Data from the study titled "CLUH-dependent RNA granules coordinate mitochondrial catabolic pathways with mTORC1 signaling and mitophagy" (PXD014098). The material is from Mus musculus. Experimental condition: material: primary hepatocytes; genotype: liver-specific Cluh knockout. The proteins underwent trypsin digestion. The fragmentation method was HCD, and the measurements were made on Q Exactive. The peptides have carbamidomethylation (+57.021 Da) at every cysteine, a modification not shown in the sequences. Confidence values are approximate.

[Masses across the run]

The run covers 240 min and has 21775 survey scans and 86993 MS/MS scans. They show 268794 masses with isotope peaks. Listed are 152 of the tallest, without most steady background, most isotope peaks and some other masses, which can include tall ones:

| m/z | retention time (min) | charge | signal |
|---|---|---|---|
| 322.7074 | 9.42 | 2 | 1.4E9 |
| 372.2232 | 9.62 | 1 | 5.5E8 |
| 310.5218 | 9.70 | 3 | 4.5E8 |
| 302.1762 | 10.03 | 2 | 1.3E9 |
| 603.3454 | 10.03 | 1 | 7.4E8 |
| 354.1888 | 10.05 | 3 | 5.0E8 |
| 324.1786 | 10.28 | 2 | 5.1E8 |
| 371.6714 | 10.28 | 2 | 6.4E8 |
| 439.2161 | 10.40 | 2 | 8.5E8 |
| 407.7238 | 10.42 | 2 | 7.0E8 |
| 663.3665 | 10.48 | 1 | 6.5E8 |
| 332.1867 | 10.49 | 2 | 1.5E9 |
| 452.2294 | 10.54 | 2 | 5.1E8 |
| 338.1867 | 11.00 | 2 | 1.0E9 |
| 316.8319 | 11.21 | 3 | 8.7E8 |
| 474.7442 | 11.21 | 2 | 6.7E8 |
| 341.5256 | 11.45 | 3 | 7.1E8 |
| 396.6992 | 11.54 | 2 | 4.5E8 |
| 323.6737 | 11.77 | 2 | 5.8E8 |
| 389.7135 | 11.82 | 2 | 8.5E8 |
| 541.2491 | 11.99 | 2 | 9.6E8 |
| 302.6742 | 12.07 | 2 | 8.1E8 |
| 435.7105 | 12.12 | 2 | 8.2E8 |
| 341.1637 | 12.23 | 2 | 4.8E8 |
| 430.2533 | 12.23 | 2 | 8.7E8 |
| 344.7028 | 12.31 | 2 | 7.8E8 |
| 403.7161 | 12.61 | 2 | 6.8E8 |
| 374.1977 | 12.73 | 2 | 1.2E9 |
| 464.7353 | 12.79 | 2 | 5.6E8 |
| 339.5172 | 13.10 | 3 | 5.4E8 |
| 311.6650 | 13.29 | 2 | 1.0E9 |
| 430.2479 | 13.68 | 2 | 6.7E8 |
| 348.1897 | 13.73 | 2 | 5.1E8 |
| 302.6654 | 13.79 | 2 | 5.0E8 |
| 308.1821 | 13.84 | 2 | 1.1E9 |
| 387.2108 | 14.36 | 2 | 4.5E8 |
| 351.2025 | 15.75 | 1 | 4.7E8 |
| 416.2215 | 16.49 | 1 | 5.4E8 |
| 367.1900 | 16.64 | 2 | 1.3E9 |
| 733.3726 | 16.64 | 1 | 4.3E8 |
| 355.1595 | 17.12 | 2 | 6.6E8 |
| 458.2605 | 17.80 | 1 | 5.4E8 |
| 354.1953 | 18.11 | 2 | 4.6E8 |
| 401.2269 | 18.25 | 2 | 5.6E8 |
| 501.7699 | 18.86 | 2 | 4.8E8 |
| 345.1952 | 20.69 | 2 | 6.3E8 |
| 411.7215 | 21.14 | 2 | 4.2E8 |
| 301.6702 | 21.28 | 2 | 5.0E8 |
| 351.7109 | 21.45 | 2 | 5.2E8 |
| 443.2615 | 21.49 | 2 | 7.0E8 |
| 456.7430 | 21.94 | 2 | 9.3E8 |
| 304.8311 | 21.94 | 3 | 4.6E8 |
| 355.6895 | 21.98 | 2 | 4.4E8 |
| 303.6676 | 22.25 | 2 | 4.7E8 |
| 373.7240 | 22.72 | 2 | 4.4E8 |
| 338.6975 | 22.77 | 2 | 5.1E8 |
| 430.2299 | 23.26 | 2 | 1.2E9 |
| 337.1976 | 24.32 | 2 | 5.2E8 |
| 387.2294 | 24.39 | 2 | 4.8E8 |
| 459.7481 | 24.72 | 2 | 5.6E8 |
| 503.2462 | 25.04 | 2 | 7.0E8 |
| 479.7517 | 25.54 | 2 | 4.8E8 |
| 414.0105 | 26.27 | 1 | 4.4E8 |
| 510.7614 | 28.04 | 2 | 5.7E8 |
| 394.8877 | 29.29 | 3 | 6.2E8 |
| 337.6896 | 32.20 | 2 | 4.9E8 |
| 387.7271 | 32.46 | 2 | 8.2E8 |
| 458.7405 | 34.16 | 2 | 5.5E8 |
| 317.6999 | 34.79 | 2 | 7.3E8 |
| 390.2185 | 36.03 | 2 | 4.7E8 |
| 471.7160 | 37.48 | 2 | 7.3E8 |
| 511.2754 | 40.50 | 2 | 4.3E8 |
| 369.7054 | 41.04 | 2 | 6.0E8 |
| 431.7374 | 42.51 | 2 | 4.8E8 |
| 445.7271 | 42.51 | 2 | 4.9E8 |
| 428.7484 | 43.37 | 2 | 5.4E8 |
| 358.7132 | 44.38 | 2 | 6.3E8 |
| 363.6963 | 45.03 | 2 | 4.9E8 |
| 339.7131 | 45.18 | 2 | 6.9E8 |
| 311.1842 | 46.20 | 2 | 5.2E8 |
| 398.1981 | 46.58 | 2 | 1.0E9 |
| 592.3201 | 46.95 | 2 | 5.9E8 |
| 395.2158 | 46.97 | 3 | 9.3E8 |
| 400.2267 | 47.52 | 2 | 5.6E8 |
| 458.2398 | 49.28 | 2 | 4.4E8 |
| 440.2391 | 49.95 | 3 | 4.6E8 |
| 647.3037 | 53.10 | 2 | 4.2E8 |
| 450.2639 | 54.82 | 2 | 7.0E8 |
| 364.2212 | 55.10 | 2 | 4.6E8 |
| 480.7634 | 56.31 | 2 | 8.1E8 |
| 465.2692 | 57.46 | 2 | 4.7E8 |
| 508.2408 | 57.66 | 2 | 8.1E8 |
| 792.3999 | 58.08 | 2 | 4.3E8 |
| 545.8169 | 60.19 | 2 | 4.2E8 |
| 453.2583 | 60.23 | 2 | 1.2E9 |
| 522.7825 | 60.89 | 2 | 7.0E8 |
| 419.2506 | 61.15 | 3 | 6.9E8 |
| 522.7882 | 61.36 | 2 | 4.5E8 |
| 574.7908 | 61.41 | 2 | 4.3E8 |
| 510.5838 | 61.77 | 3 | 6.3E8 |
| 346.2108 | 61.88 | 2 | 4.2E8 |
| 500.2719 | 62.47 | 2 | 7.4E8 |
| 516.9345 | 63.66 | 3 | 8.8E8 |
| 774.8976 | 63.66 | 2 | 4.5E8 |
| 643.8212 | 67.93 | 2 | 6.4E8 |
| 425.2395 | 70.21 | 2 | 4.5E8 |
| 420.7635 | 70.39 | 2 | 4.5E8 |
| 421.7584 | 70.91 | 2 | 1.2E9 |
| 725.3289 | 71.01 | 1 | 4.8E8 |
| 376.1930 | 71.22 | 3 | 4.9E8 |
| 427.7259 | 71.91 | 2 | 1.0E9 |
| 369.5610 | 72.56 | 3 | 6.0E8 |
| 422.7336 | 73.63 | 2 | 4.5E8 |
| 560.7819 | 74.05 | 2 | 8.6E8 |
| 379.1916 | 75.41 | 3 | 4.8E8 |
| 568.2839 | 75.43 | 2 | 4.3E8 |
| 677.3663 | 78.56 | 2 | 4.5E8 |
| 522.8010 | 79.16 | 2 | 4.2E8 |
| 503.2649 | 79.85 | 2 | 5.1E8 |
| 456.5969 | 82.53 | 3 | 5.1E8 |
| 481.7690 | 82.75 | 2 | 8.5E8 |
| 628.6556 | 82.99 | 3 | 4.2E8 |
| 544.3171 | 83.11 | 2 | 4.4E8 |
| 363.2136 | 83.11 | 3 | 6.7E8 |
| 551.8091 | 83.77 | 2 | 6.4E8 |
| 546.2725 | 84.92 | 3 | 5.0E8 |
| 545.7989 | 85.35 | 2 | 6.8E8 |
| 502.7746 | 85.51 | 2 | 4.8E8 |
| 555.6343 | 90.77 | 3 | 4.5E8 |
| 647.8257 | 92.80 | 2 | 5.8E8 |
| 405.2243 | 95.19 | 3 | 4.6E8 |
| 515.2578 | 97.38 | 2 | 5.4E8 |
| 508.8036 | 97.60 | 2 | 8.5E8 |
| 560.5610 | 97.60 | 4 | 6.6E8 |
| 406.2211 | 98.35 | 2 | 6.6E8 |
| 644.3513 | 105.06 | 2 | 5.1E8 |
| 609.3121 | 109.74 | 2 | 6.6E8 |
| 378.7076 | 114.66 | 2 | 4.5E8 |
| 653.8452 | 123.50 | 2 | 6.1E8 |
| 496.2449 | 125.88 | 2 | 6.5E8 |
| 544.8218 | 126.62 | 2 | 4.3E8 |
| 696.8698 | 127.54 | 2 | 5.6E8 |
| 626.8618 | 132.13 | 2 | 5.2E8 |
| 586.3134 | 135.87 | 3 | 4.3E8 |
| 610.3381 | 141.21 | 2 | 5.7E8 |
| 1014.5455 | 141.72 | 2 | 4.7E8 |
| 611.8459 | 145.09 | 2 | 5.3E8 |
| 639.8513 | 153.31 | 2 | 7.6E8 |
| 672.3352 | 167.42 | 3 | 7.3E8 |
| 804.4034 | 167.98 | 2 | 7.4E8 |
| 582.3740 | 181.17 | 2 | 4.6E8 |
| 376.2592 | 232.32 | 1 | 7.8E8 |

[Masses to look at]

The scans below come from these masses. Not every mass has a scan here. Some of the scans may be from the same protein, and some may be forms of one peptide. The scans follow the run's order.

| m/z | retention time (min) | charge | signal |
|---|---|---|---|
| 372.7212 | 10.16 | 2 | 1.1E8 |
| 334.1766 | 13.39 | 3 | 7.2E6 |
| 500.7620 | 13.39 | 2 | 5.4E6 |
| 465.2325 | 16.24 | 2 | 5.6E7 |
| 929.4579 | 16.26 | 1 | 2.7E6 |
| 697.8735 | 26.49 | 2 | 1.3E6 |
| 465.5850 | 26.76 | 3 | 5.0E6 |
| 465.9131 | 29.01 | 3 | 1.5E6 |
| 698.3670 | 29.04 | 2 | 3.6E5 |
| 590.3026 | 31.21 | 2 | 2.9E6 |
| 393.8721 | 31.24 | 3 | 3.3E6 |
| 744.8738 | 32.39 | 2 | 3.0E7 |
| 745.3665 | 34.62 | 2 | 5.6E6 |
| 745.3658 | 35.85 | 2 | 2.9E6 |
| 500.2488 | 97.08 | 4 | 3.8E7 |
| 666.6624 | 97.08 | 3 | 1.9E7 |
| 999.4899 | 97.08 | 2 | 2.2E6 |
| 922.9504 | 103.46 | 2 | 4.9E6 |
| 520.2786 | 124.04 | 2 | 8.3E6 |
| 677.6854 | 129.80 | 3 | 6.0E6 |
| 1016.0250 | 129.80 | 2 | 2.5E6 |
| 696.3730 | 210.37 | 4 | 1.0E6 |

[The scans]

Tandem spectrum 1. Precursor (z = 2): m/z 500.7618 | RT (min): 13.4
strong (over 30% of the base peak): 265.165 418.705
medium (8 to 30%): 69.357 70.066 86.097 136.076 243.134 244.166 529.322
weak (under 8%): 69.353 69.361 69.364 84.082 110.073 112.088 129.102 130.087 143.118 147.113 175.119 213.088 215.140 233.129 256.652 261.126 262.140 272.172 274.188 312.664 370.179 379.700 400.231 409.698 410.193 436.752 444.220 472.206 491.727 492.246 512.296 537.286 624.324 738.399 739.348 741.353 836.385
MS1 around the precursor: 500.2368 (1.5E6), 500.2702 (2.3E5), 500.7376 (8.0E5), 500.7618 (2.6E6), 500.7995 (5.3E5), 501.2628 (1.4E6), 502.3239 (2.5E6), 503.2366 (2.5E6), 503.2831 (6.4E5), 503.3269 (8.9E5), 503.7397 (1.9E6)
Leading candidate: LENDPRTR
Estimated probability: 0.90
Protein: Stress-induced-phosphoprotein 1 (Stip1, Q60864)
Ions assigned: 265.165 (y4++), 529.322 (y4), 70.066 (imm. P), 86.097 (imm. L/I), 243.134 (b2), 379.700 (y6++), 472.206 (b4), 215.140 (a2), 492.246 (p-NH3++), 512.296 (y4-NH3), 175.119 (y1), 213.088 (internal-DP), 444.220 (y7++), 112.088 (imm. R-NH3), 256.652 (y4-NH3++)

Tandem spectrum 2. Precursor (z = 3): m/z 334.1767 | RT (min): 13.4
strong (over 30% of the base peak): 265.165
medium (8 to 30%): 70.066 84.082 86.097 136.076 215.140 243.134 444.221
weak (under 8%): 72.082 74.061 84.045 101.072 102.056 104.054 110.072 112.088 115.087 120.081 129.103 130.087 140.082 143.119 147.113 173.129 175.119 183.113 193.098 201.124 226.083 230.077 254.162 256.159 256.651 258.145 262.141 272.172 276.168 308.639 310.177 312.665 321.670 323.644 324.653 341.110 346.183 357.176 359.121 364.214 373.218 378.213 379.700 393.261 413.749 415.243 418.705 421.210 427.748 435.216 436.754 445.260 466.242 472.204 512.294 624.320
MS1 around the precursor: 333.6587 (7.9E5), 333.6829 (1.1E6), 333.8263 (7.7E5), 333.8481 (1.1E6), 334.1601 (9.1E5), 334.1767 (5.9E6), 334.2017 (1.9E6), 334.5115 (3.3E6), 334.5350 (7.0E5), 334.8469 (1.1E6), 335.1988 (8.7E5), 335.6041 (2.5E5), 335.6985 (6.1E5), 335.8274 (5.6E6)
The same neutral mass as scan 1, at another charge and at about the same time. The peaks in common include that scan's b2, b4, y1, y4++, y6++ and y7++.
Leading candidate: LENDPRTR
Estimated probability: 0.99
Protein: Stress-induced-phosphoprotein 1 (Stip1, Q60864)
Ions assigned: 265.165 (y4++), 86.097 (imm. L/I), 215.140 (a2), 444.221 (y7++), 70.066 (imm. P), 243.134 (b2), 256.651 (y4-NH3++), 379.700 (y6++), 175.119 (y1), 102.056 (imm. E), 84.045 (imm. E-H2O), 341.110 (internal-END-H2O), 472.204 (b4), 435.216 (y7-H2O++), 276.168 (y2), 112.088 (imm. R-NH3), 230.077 (internal-ND), 415.243 (y3-NH3), 359.121 (internal-END), 357.176 (b3), 74.061 (imm. T), 254.162 (internal-PR), 256.159 (y4-H2O++), 512.294 (y4-NH3)

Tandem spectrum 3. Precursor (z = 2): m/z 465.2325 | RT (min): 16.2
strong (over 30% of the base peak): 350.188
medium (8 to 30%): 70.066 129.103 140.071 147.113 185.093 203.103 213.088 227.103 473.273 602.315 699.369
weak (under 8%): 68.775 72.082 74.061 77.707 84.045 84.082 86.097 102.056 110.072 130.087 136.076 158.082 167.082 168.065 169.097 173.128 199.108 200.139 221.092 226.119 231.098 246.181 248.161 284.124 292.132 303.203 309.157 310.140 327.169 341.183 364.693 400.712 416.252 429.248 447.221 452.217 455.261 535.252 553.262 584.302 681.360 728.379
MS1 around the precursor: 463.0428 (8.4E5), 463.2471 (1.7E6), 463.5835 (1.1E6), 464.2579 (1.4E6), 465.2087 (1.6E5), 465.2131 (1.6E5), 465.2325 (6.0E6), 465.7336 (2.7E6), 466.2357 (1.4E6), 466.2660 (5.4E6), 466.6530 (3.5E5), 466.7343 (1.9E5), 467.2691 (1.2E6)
Leading candidate: ETPEGPATK
Estimated probability: 0.99
Protein: Mitochondrial antiviral-signaling protein (Mavs, Q8VCF0)
Ions assigned: 350.188 (y7++), 129.103 (y1-H2O), 70.066 (imm. P), 473.273 (y5), 699.369 (y7), 203.103 (a2), 147.113 (y1), 213.088 (b2-H2O), 227.103 (internal-PE), 602.315 (y6), 231.098 (b2), 84.082 (imm. K-NH3), 199.108 (internal-TP), 341.183 (y7-H2O++), 130.087 (y1-NH3), 416.252 (y4), 248.161 (y2), 284.124 (internal-PEG), 74.061 (imm. T), 102.056 (a1), 553.262 (internal-PEGPAT), 452.217 (internal-PEGPA), 84.045 (imm. E-H2O), 584.302 (y6-H2O), 327.169 (internal-GPAT), 226.119 (internal-GPA), 455.261 (y5-H2O), 169.097 (internal-PA), 310.140 (b3-H2O), 681.360 (y7-H2O), 400.712 (y8++)

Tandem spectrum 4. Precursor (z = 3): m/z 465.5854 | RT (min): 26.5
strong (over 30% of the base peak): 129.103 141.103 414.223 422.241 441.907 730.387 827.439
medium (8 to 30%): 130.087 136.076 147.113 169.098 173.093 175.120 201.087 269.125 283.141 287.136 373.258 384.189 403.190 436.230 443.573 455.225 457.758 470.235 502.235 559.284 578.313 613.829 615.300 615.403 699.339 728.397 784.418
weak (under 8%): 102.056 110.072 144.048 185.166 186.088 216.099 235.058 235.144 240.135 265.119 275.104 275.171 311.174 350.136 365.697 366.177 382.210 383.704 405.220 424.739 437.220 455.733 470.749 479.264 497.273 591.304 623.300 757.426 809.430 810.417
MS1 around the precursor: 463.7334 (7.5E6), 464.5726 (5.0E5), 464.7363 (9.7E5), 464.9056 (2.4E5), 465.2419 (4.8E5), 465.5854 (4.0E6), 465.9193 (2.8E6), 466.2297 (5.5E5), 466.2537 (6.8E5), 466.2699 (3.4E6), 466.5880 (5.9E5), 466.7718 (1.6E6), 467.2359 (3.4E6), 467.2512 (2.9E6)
Leading candidate: APANTIPPERNSK
Estimated probability: 0.99
Protein: Mitochondrial antiviral-signaling protein (Mavs, Q8VCF0)
Ions assigned: 827.439 (y7), 414.223 (y7++), 441.907 (y12+++), 141.103 (a2), 129.103 (y1-H2O), 730.387 (y6), 147.113 (y1), 169.098 (b2), 287.136 (internal-ANT), 613.829 (y11++), 130.087 (y1-NH3), 384.189 (internal-PANT), 578.313 (y10++), 283.141 (internal-PAN), 269.125 (internal-ANT-H2O), 455.225 (b5), 102.056 (imm. E), 216.099 (internal-NT), 240.135 (b3), 497.273 (internal-PANTI), 365.697 (y6++), 405.220 (y7-H2O++), 810.417 (y7-NH3), 809.430 (y7-H2O), 437.220 (b5-H2O), 186.088 (internal-AN)

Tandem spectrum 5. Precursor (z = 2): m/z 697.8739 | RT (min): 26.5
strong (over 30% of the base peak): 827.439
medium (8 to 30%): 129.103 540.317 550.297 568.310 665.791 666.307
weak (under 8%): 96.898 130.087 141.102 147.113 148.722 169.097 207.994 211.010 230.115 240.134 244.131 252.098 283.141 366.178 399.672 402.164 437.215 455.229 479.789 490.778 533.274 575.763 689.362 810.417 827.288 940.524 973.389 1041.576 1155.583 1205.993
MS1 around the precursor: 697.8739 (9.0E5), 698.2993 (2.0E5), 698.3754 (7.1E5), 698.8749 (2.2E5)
Same neutral mass as scan 4, at another charge and at about the same time. The peaks in common include that scan's b2, b3, b5, y1 and y7.
Leading candidate: APANTIPPERNSK
Estimated probability: 0.99
Protein: Mitochondrial antiviral-signaling protein (Mavs, Q8VCF0)
Ions assigned: 827.439 (y7), 550.297 (b6-H2O), 540.317 (a6), 568.310 (b6), 129.103 (y1-H2O), 437.215 (b5-H2O), 283.141 (internal-PAN), 940.524 (y8), 141.102 (a2), 689.362 (p-NH3++), 1041.576 (y9), 455.229 (b5), 147.113 (y1), 169.097 (b2), 810.417 (y7-NH3), 130.087 (y1-NH3), 240.134 (b3)

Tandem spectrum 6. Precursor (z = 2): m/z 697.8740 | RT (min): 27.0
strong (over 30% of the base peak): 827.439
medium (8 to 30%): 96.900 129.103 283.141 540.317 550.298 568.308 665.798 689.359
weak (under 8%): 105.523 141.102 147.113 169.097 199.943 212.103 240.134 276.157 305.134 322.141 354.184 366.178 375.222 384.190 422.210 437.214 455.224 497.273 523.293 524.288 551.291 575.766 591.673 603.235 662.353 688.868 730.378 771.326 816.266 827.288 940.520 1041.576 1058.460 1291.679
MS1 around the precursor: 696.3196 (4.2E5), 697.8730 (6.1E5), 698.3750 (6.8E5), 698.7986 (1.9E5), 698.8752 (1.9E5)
The same precursor as scan 5 and at about the same time. Recurring here: that scan's b2, b3, b5, b6, y1, y7, y8 and y9.
Leading candidate: APANTIPPERNSK
Estimated probability: 0.99
Protein: Mitochondrial antiviral-signaling protein (Mavs, Q8VCF0)
Ions assigned: 827.439 (y7), 129.103 (y1-H2O), 283.141 (internal-PAN), 689.359 (p-NH3++), 568.308 (b6), 550.298 (b6-H2O), 540.317 (a6), 147.113 (y1), 940.520 (y8), 455.224 (b5), 662.353 (y12++), 437.214 (b5-H2O), 384.190 (internal-PANT), 169.097 (b2), 688.868 (p-H2O++), 240.134 (b3), 524.288 (b10++), 1041.576 (y9), 730.378 (y6), 141.102 (a2), 497.273 (internal-PANTI)

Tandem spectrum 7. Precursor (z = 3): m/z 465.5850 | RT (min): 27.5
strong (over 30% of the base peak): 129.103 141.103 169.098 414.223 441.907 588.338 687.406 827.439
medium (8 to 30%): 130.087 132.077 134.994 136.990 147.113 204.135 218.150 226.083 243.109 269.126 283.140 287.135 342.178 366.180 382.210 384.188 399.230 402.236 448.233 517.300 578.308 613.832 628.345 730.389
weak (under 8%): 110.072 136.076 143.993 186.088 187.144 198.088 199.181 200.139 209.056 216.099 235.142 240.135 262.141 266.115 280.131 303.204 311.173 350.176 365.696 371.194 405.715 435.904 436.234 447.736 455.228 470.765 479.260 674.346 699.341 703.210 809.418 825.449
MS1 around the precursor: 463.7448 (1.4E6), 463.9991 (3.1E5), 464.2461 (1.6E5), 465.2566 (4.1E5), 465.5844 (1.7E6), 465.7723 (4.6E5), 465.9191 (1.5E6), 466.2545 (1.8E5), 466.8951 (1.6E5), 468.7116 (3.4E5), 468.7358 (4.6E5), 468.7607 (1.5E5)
The same neutral mass as scan 5, in a different charge state. Recurring here: scan 5's b2, b3, b5, y1 and y7.
Leading candidate: APANTIPPERNSK
Estimated probability: 0.99
Protein: Mitochondrial antiviral-signaling protein (Mavs, Q8VCF0)
Ions assigned: 827.439 (y7), 414.223 (y7++), 441.907 (y12+++), 141.103 (a2), 129.103 (y1-H2O), 169.098 (b2), 730.389 (y6), 147.113 (y1), 287.135 (internal-ANT), 578.308 (y10++), 613.832 (y11++), 384.188 (internal-PANT), 130.087 (y1-NH3), 269.126 (internal-ANT-H2O), 283.140 (internal-PAN), 240.135 (b3), 198.088 (internal-NT-H2O), 365.696 (y6++), 216.099 (internal-NT), 455.228 (b5), 186.088 (internal-AN), 470.765 (y8++), 405.715 (y7-NH3++)

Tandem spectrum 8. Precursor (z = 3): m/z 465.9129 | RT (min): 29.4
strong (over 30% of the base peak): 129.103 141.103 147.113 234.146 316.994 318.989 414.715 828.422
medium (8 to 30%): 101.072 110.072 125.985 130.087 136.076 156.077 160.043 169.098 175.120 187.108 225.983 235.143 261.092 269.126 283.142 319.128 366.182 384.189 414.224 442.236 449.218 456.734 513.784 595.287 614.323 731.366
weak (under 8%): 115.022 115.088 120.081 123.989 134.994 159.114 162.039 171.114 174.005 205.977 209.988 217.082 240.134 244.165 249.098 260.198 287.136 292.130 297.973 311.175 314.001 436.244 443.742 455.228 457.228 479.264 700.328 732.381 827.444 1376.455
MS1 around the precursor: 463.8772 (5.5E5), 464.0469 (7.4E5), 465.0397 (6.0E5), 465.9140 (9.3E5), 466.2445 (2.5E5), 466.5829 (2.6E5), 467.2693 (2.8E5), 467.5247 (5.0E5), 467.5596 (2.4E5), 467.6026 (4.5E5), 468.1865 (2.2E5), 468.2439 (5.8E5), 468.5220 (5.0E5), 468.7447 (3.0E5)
Relative to scan 4, the neutral mass is about 0.98 Da heavier. Shared peaks include that scan's b2, b3, b5 and y1. Moved by the same mass, divided by the ion's charge: that scan's y6 to 731.366, y7 to 828.422, y7++ to 414.715, y11++ to 614.323, y12+++ to 442.236.
Leading candidate: APANTIPPERN(deam)SK
Estimated probability: 0.95
Protein: Mitochondrial antiviral-signaling protein (Mavs, Q8VCF0)
Ions assigned: 828.422 (y7), 129.103 (y1-H2O), 414.715 (y7++), 147.113 (y1), 141.103 (a2), 234.146 (y2), 130.087 (y1-NH3), 731.366 (y6), 442.236 (y12+++), 169.098 (b2), 283.142 (internal-PAN), 595.287 (internal-PPERN(deam)), 614.323 (y11++), 384.189 (internal-PANT), 269.126 (internal-ANT-H2O), 287.136 (internal-ANT), 455.228 (b5), 240.134 (b3)

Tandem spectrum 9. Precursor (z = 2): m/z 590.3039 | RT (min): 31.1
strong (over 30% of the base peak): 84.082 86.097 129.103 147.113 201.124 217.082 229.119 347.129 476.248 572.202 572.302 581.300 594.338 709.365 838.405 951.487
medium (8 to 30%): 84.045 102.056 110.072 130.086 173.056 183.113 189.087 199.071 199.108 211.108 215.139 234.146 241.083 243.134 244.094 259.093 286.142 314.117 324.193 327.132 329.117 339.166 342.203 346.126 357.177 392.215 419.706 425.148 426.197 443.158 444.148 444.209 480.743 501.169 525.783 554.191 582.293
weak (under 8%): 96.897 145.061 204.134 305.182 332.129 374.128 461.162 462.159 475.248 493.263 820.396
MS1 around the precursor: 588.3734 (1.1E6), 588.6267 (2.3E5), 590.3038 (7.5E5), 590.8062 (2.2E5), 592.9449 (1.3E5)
Leading candidate: EVIEDQRYK
Estimated probability: 0.99
Protein: UDP-glucuronosyltransferase 3A1 (Ugt3a1, Q3UP75)
Ions assigned: 201.124 (a2), 581.300 (p-H2O++), 86.097 (imm. L/I), 476.248 (y7++), 594.338 (y4), 229.119 (b2), 838.405 (y6), 129.103 (y1-H2O), 84.082 (imm. K-NH3), 951.487 (y7), 709.365 (y5), 147.113 (y1), 102.056 (a1), 130.086 (y1-NH3), 419.706 (y6++), 244.094 (internal-DQ), 211.108 (b2-H2O), 215.139 (internal-IE-CO), 324.193 (b3-H2O), 243.134 (internal-IE), 84.045 (imm. E-H2O), 525.783 (y8++), 342.203 (b3), 820.396 (y6-H2O)

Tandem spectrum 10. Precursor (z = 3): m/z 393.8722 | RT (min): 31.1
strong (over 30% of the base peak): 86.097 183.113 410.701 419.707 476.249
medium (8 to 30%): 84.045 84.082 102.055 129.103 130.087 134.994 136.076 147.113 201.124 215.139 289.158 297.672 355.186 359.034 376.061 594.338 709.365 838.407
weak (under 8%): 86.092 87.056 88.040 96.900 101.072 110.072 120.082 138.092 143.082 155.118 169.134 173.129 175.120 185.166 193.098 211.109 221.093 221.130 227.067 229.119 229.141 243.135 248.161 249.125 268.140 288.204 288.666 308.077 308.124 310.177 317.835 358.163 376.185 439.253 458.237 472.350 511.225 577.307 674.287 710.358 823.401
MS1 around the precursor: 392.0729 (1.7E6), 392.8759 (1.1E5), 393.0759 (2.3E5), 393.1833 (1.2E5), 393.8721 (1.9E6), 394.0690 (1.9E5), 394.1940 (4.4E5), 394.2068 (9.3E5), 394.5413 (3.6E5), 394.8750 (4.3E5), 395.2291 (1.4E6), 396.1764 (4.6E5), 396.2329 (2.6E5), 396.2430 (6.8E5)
The same neutral mass as scan 9, at another charge and at about the same time. Recurring here: that scan's b2, y1, y4, y5, y6, y6++ and y7++.
Leading candidate: EVIEDQRYK
Estimated probability: 0.99
Protein: UDP-glucuronosyltransferase 3A1 (Ugt3a1, Q3UP75)
Ions assigned: 86.097 (imm. L/I), 410.701 (y6-H2O++), 476.249 (y7++), 419.707 (y6++), 84.082 (imm. K-NH3), 129.103 (y1-H2O), 355.186 (y5++), 297.672 (y4++), 147.113 (y1), 709.365 (y5), 201.124 (a2), 136.076 (imm. Y), 215.139 (internal-IE-CO), 594.338 (y4), 838.407 (y6), 84.045 (imm. E-H2O), 130.087 (y1-NH3), 102.055 (a1), 289.158 (y4-NH3++), 211.109 (b2-H2O), 243.135 (internal-IE), 358.163 (internal-IED), 310.177 (y2), 229.119 (b2), 317.835 (y7+++), 88.040 (imm. D), 101.072 (imm. Q), 577.307 (y4-NH3)

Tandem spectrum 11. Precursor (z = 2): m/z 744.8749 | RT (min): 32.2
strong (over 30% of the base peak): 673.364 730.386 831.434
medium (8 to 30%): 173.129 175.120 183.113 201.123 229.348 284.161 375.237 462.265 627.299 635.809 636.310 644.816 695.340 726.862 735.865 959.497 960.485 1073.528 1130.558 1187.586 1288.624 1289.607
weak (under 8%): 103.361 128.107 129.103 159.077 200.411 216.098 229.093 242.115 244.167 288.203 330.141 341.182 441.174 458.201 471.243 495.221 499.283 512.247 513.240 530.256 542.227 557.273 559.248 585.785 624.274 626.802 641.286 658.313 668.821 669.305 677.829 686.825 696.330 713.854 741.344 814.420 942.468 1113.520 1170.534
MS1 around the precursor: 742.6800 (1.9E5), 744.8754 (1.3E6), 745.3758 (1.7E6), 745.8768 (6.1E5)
Leading candidate: VTTGGNQTGPNSSIR
Estimated probability: 0.99
Protein: Mitochondrial antiviral-signaling protein (Mavs, Q8VCF0)
Ions assigned: 730.386 (y7), 831.434 (y8), 673.364 (y6), 959.497 (y9), 1288.624 (y13), 1187.586 (y12), 644.816 (y13++), 636.310 (y13-NH3++), 175.120 (y1), 173.129 (a2), 1130.558 (y11), 201.123 (b2), 284.161 (b3-H2O), 183.113 (b2-H2O), 635.809 (y13-H2O++), 1073.528 (y10), 462.265 (y4), 695.340 (y14++), 375.237 (y3), 735.865 (p-H2O++), 942.468 (y9-NH3), 512.247 (b6-H2O), 330.141 (internal-TGGN), 229.093 (internal-GGN), 341.182 (b4-H2O), 288.203 (y2), 530.256 (b6), 658.313 (b7), 471.243 (y9-H2O++), 741.344 (b8-H2O), 686.825 (y14-NH3++), 585.785 (y12-NH3++), 641.286 (b7-NH3), 216.098 (internal-TGG), 159.077 (internal-TG), 1113.520 (y11-NH3), 557.273 (y11-NH3++)

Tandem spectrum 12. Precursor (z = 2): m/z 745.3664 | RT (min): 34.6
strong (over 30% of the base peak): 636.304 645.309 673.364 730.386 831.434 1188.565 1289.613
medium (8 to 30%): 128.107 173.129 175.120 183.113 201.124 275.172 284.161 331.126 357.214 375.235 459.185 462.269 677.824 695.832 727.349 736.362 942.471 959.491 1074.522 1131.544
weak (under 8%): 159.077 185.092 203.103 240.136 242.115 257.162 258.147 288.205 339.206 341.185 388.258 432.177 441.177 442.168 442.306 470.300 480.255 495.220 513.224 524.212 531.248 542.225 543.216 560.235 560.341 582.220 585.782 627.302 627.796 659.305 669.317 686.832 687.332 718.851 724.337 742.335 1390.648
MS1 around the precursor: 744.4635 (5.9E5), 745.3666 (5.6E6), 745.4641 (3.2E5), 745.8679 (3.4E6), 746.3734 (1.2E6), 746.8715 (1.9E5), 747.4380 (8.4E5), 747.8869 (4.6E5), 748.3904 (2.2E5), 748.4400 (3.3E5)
Against scan 11, this peptide measures about 0.98 Da heavier. Recurring here: scan 11's y1, y2, y3, y4, y6, y7, y8 and y9. Shifted by that mass: scan 11's b6 to 531.248, b7 to 659.305, y10 to 1074.522, y11 to 1131.544, y12 to 1188.565.
Leading candidate: VTTGGN(deam)QTGPNSSIR
Estimated probability: 0.99
Protein: Mitochondrial antiviral-signaling protein (Mavs, Q8VCF0)
Ions assigned: 730.386 (y7), 831.434 (y8), 1188.565 (y12), 673.364 (y6), 645.309 (y13++), 636.304 (y13-H2O++), 1289.613 (y13), 959.491 (y9), 1131.544 (y11), 173.129 (a2), 201.124 (b2), 284.161 (b3-H2O), 1074.522 (y10), 175.120 (y1), 183.113 (b2-H2O), 331.126 (internal-TGGN(deam)), 462.269 (y4), 695.832 (y14++), 375.235 (y3), 736.362 (p-H2O++), 942.471 (y9-NH3), 185.092 (internal-TT-H2O), 531.248 (b6), 659.305 (b7), 687.332 (y14-H2O++ isotope), 288.205 (y2), 585.782 (y12-H2O++), 159.077 (internal-TG), 686.832 (y14-H2O++), 742.335 (b8-H2O), 480.255 (y9++), 1390.648 (y14), 341.185 (b4-H2O), 203.103 (internal-TT)

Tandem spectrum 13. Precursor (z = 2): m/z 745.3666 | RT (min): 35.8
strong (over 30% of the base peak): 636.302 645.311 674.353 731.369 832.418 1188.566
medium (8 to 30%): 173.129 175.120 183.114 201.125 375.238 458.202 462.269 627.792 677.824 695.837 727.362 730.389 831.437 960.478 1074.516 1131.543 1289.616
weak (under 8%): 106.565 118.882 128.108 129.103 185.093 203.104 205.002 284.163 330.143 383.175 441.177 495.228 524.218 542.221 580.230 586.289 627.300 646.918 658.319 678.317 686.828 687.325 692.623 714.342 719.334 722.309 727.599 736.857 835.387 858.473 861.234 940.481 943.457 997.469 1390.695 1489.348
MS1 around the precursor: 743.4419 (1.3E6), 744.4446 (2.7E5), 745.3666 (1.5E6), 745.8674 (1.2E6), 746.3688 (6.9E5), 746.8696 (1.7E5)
The same precursor as scan 12. A modification may sit on another residue here, which would move the fragments between the two sites. The peaks in common include that scan's y3, y4, y10, y11, y12, y13, y13++ and y14++.
Leading candidate: VTTGGNQTGPN(deam)SSIR
Estimated probability: 0.98
Protein: Mitochondrial antiviral-signaling protein (Mavs, Q8VCF0)
Ions assigned: 731.369 (y7), 832.418 (y8), 645.311 (y13++), 1188.566 (y12), 636.302 (y13-H2O++), 674.353 (y6), 462.269 (y4), 1074.516 (y10), 175.120 (y1), 173.129 (a2), 1289.616 (y13), 695.837 (y14++), 1131.543 (y11), 960.478 (y9), 183.114 (b2-H2O), 201.125 (b2), 375.238 (y3), 736.857 (p-NH3++), 687.325 (y14-NH3++), 284.163 (b3-H2O), 658.319 (b7), 185.093 (internal-TT-H2O), 686.828 (y14-H2O++), 943.457 (y9-NH3), 203.104 (internal-TT), 714.342 (y7-NH3), 330.143 (internal-TGGN)

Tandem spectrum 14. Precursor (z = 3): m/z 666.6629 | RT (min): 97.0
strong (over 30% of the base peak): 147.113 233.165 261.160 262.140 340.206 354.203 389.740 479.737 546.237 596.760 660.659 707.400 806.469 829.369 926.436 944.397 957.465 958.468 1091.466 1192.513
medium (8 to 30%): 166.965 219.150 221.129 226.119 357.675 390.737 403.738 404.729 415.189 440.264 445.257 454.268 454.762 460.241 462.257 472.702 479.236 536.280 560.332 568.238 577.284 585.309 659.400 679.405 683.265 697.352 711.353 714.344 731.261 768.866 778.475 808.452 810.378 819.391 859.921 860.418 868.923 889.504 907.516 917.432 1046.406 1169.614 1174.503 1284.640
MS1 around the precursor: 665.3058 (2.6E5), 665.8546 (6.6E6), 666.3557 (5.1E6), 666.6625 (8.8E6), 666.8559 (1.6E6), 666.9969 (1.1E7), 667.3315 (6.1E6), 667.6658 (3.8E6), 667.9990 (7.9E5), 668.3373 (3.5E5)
Leading candidate: KRGFAFVTFDDHDTVDK
Estimated probability: 0.99
Protein: Heterogeneous nuclear ribonucleoprotein A3 (Hnrnpa3, Q8BG05)
Ions assigned: 707.400 (b6), 1192.513 (y10), 944.397 (y8), 1091.466 (y9), 806.469 (b7), 926.436 (b16++), 262.140 (y2), 596.760 (y10++), 546.237 (y9++), 147.113 (y1), 660.659 (p-H2O+++), 354.203 (b6++), 829.369 (y7), 403.738 (b7++), 768.866 (b13++), 714.344 (y6), 778.475 (a7), 577.284 (y5), 415.189 (y7++), 462.257 (y4), 889.504 (b8-H2O), 560.332 (b5), 907.516 (b8), 357.675 (y6++), 860.418 (b15-NH3++), 819.391 (b14++), 868.923 (b15++), 1169.614 (b10), 810.378 (b14-H2O++), 1284.640 (b11), 679.405 (a6), 445.257 (b8-H2O++), 472.702 (y8++), 1174.503 (y10-H2O), 859.921 (b15-H2O++), 917.432 (b16-H2O++), 585.309 (b10++), 711.353 (b12++)

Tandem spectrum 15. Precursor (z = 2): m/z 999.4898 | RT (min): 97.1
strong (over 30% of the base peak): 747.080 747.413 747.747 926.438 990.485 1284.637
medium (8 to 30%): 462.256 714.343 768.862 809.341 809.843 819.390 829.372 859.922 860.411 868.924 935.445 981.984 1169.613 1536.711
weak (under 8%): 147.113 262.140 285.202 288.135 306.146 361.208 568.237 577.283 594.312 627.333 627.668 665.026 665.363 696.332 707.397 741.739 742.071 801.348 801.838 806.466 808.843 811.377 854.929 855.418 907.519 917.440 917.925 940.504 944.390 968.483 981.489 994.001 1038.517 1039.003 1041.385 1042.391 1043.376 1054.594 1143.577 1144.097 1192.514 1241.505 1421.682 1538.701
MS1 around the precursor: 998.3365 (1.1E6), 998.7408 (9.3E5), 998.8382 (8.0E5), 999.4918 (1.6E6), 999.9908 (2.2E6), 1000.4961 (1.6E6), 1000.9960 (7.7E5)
The same neutral mass as scan 14, in a different charge state and at about the same time. Shared peaks include that scan's y1, y2, y4, y5, y6, y7, y8 and y10.
Leading candidate: KRGFAFVTFDDHDTVDK
Estimated probability: 0.99
Protein: Heterogeneous nuclear ribonucleoprotein A3 (Hnrnpa3, Q8BG05)
Ions assigned: 926.438 (b16++), 990.485 (p-H2O++), 1284.637 (b11), 714.343 (y6), 868.924 (b15++), 935.445 (y16++), 1169.613 (b10), 462.256 (y4), 829.372 (y7), 1536.711 (b13), 860.411 (b15-NH3++), 859.922 (b15-H2O++), 819.390 (b14++), 768.862 (b13++), 577.283 (y5), 262.140 (y2), 917.440 (b16-H2O++), 806.466 (b7), 1192.514 (y10), 917.925 (b16-NH3++), 285.202 (b2), 147.113 (y1), 1054.594 (b9), 707.397 (b6), 361.208 (y3), 1421.682 (b12), 907.519 (b8), 944.390 (y8), 696.332 (y6-H2O)

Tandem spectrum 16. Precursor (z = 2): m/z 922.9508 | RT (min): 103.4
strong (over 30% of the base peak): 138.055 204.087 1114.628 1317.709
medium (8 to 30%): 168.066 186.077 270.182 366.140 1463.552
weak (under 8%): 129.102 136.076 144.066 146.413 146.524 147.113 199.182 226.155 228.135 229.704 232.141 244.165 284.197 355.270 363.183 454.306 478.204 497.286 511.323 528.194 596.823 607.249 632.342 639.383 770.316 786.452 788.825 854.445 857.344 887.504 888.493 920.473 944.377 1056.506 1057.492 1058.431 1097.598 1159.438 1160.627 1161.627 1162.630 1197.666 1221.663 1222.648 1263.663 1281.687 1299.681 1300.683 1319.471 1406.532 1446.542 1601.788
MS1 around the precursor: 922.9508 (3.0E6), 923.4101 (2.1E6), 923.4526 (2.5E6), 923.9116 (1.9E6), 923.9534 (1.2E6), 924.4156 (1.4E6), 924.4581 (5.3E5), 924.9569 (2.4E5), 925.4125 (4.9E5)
Leading candidate: N(HexNAc2Hex2)LTFQGPLPK
Estimated probability: 0.90
Protein: Sialate O-acetylesterase (Siae, P70665)
Ions assigned: 1317.709 (Y1), 204.087 (HexNAc oxonium), 138.055 (HexNAc fragment oxonium), 1114.628 (Y0), 168.066 (HexNAc-2H2O oxonium), 186.077 (HexNAc-H2O oxonium), 366.140 (HexHexNAc oxonium), 887.504 (y8), 511.323 (y5), 144.066 (HexNAc fragment oxonium), 528.194 (Hex2HexNAc oxonium), 244.165 (y2), 639.383 (y6), 786.452 (y7), 129.102 (y1-H2O), 228.135 (b2), 454.306 (y4), 147.113 (y1), 854.445 (b8-NH3), 226.155 (y2-H2O)

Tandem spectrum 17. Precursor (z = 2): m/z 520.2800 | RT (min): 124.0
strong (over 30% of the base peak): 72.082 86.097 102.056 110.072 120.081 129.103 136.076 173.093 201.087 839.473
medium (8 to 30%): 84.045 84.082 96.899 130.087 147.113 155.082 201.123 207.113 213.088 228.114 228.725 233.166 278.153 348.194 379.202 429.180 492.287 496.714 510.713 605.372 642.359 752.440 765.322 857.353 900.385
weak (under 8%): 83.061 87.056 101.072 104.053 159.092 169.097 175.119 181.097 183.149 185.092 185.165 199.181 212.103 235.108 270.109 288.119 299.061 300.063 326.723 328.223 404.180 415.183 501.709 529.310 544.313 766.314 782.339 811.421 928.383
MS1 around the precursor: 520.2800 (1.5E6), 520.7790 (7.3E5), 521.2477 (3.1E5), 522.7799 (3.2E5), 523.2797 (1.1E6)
Leading candidate: AESFLLTMK
Estimated probability: 0.99
Protein: UDP-glucuronosyltransferase 3A1 (Ugt3a1, Q3UP75)
Ions assigned: 86.097 (imm. L/I), 173.093 (a2), 201.087 (b2), 839.473 (y7), 120.081 (imm. F), 102.056 (imm. E), 129.103 (y1-H2O), 84.082 (imm. K-NH3), 147.113 (y1), 492.287 (y4), 605.372 (y5), 379.202 (y3), 84.045 (imm. E-H2O), 207.113 (internal-SF-CO), 752.440 (y6), 348.194 (internal-SFL), 130.087 (y1-NH3), 278.153 (y2), 104.053 (imm. M), 235.108 (internal-SF), 288.119 (b3), 270.109 (b3-H2O), 328.223 (internal-LLT)

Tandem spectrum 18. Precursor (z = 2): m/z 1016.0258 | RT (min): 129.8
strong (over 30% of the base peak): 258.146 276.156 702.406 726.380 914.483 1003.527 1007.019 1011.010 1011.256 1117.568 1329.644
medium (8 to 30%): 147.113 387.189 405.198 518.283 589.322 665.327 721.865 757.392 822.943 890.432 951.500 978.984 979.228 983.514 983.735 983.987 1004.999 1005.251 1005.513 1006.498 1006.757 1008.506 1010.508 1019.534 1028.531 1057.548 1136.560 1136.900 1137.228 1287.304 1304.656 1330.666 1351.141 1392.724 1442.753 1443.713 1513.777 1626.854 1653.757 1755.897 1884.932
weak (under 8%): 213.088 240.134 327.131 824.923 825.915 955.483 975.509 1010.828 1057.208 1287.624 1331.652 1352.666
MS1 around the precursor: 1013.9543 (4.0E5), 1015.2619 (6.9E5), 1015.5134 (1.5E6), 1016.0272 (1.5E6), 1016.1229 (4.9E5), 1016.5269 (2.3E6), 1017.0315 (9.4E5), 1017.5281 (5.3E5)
Leading candidate: EQERLAYINPDLALEEK
Estimated probability: 0.99
Protein: Stress-induced-phosphoprotein 1 (Stip1, Q60864)
Ions assigned: 1007.019 (p-H2O++), 1117.568 (b9), 1329.644 (b11), 1003.527 (b8), 702.406 (y6), 276.156 (y2), 258.146 (y2-H2O), 914.483 (y8), 1755.897 (b15), 1028.531 (y9), 1513.777 (b13), 589.322 (y5), 518.283 (y4), 147.113 (y1), 1626.854 (b14), 387.189 (y3-H2O), 1442.753 (b12), 405.198 (y3), 757.392 (b13++), 890.432 (b7), 721.865 (b12++), 1884.932 (b16), 951.500 (y16++), 665.327 (b11++), 1304.656 (y11), 1010.508 (y9-H2O), 822.943 (y14++), 213.088 (internal-PD), 327.131 (internal-NPD)

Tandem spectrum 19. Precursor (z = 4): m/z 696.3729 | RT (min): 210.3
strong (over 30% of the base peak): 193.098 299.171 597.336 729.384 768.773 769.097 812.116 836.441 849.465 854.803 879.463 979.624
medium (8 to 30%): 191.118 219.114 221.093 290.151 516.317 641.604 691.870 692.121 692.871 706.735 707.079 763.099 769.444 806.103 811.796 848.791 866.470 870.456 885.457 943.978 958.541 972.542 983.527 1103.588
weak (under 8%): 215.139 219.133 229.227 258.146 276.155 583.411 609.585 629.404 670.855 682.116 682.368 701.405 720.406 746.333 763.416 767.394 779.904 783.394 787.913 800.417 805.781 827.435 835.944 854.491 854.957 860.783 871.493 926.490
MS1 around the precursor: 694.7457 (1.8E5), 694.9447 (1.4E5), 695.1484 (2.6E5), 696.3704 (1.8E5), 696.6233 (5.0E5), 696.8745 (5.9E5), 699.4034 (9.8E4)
Leading candidate: not identified

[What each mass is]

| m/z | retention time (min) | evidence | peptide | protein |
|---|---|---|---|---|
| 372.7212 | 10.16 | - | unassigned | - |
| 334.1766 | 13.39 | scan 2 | LENDPRTR | Stip1 |
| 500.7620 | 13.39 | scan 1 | LENDPRTR | Stip1 |
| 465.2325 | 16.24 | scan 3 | ETPEGPATK | Mavs |
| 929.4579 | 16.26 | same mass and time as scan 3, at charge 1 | ETPEGPATK | Mavs |
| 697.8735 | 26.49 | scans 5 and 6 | APANTIPPERNSK | Mavs |
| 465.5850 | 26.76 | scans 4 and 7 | APANTIPPERNSK | Mavs |
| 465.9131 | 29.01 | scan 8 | APANTIPPERN(deam)SK | Mavs |
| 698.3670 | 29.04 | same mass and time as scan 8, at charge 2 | APANTIPPERN(deam)SK | Mavs |
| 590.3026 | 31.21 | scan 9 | EVIEDQRYK | Ugt3a1 |
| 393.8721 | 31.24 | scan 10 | EVIEDQRYK | Ugt3a1 |
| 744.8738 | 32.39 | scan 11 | VTTGGNQTGPNSSIR | Mavs |
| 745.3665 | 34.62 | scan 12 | VTTGGN(deam)QTGPNSSIR | Mavs |
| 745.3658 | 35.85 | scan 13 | VTTGGNQTGPN(deam)SSIR | Mavs |
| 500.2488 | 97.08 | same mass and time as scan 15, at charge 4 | KRGFAFVTFDDHDTVDK | Hnrnpa3 |
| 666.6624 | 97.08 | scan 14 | KRGFAFVTFDDHDTVDK | Hnrnpa3 |
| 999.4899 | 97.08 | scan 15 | KRGFAFVTFDDHDTVDK | Hnrnpa3 |
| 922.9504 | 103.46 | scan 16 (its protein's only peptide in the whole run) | N(HexNAc2Hex2)LTFQGPLPK | Siae (rests on one peptide) |
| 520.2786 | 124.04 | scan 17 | AESFLLTMK | Ugt3a1 |
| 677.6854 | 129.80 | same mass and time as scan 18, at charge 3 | EQERLAYINPDLALEEK | Stip1 |
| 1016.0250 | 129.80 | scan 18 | EQERLAYINPDLALEEK | Stip1 |
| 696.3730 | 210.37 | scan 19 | unassigned | - |

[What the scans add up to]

- Scans 1, 2 and 18: 2 peptides of Stress-induced-phosphoprotein 1 (Stip1, Q60864). These scans cover residues 137-144 and 348-364 of its 543 residues.
- Scans 3, 4, 5, 6, 7, 8, 11, 12 and 13: 3 peptides of Mitochondrial antiviral-signaling protein (Mavs, Q8VCF0). These scans cover residues 347-359 and 363-386 of its 503 residues.
- Scans 9, 10 and 17: 2 peptides of UDP-glucuronosyltransferase 3A1 (Ugt3a1, Q3UP75). These scans cover residues 417-434 of its 523 residues.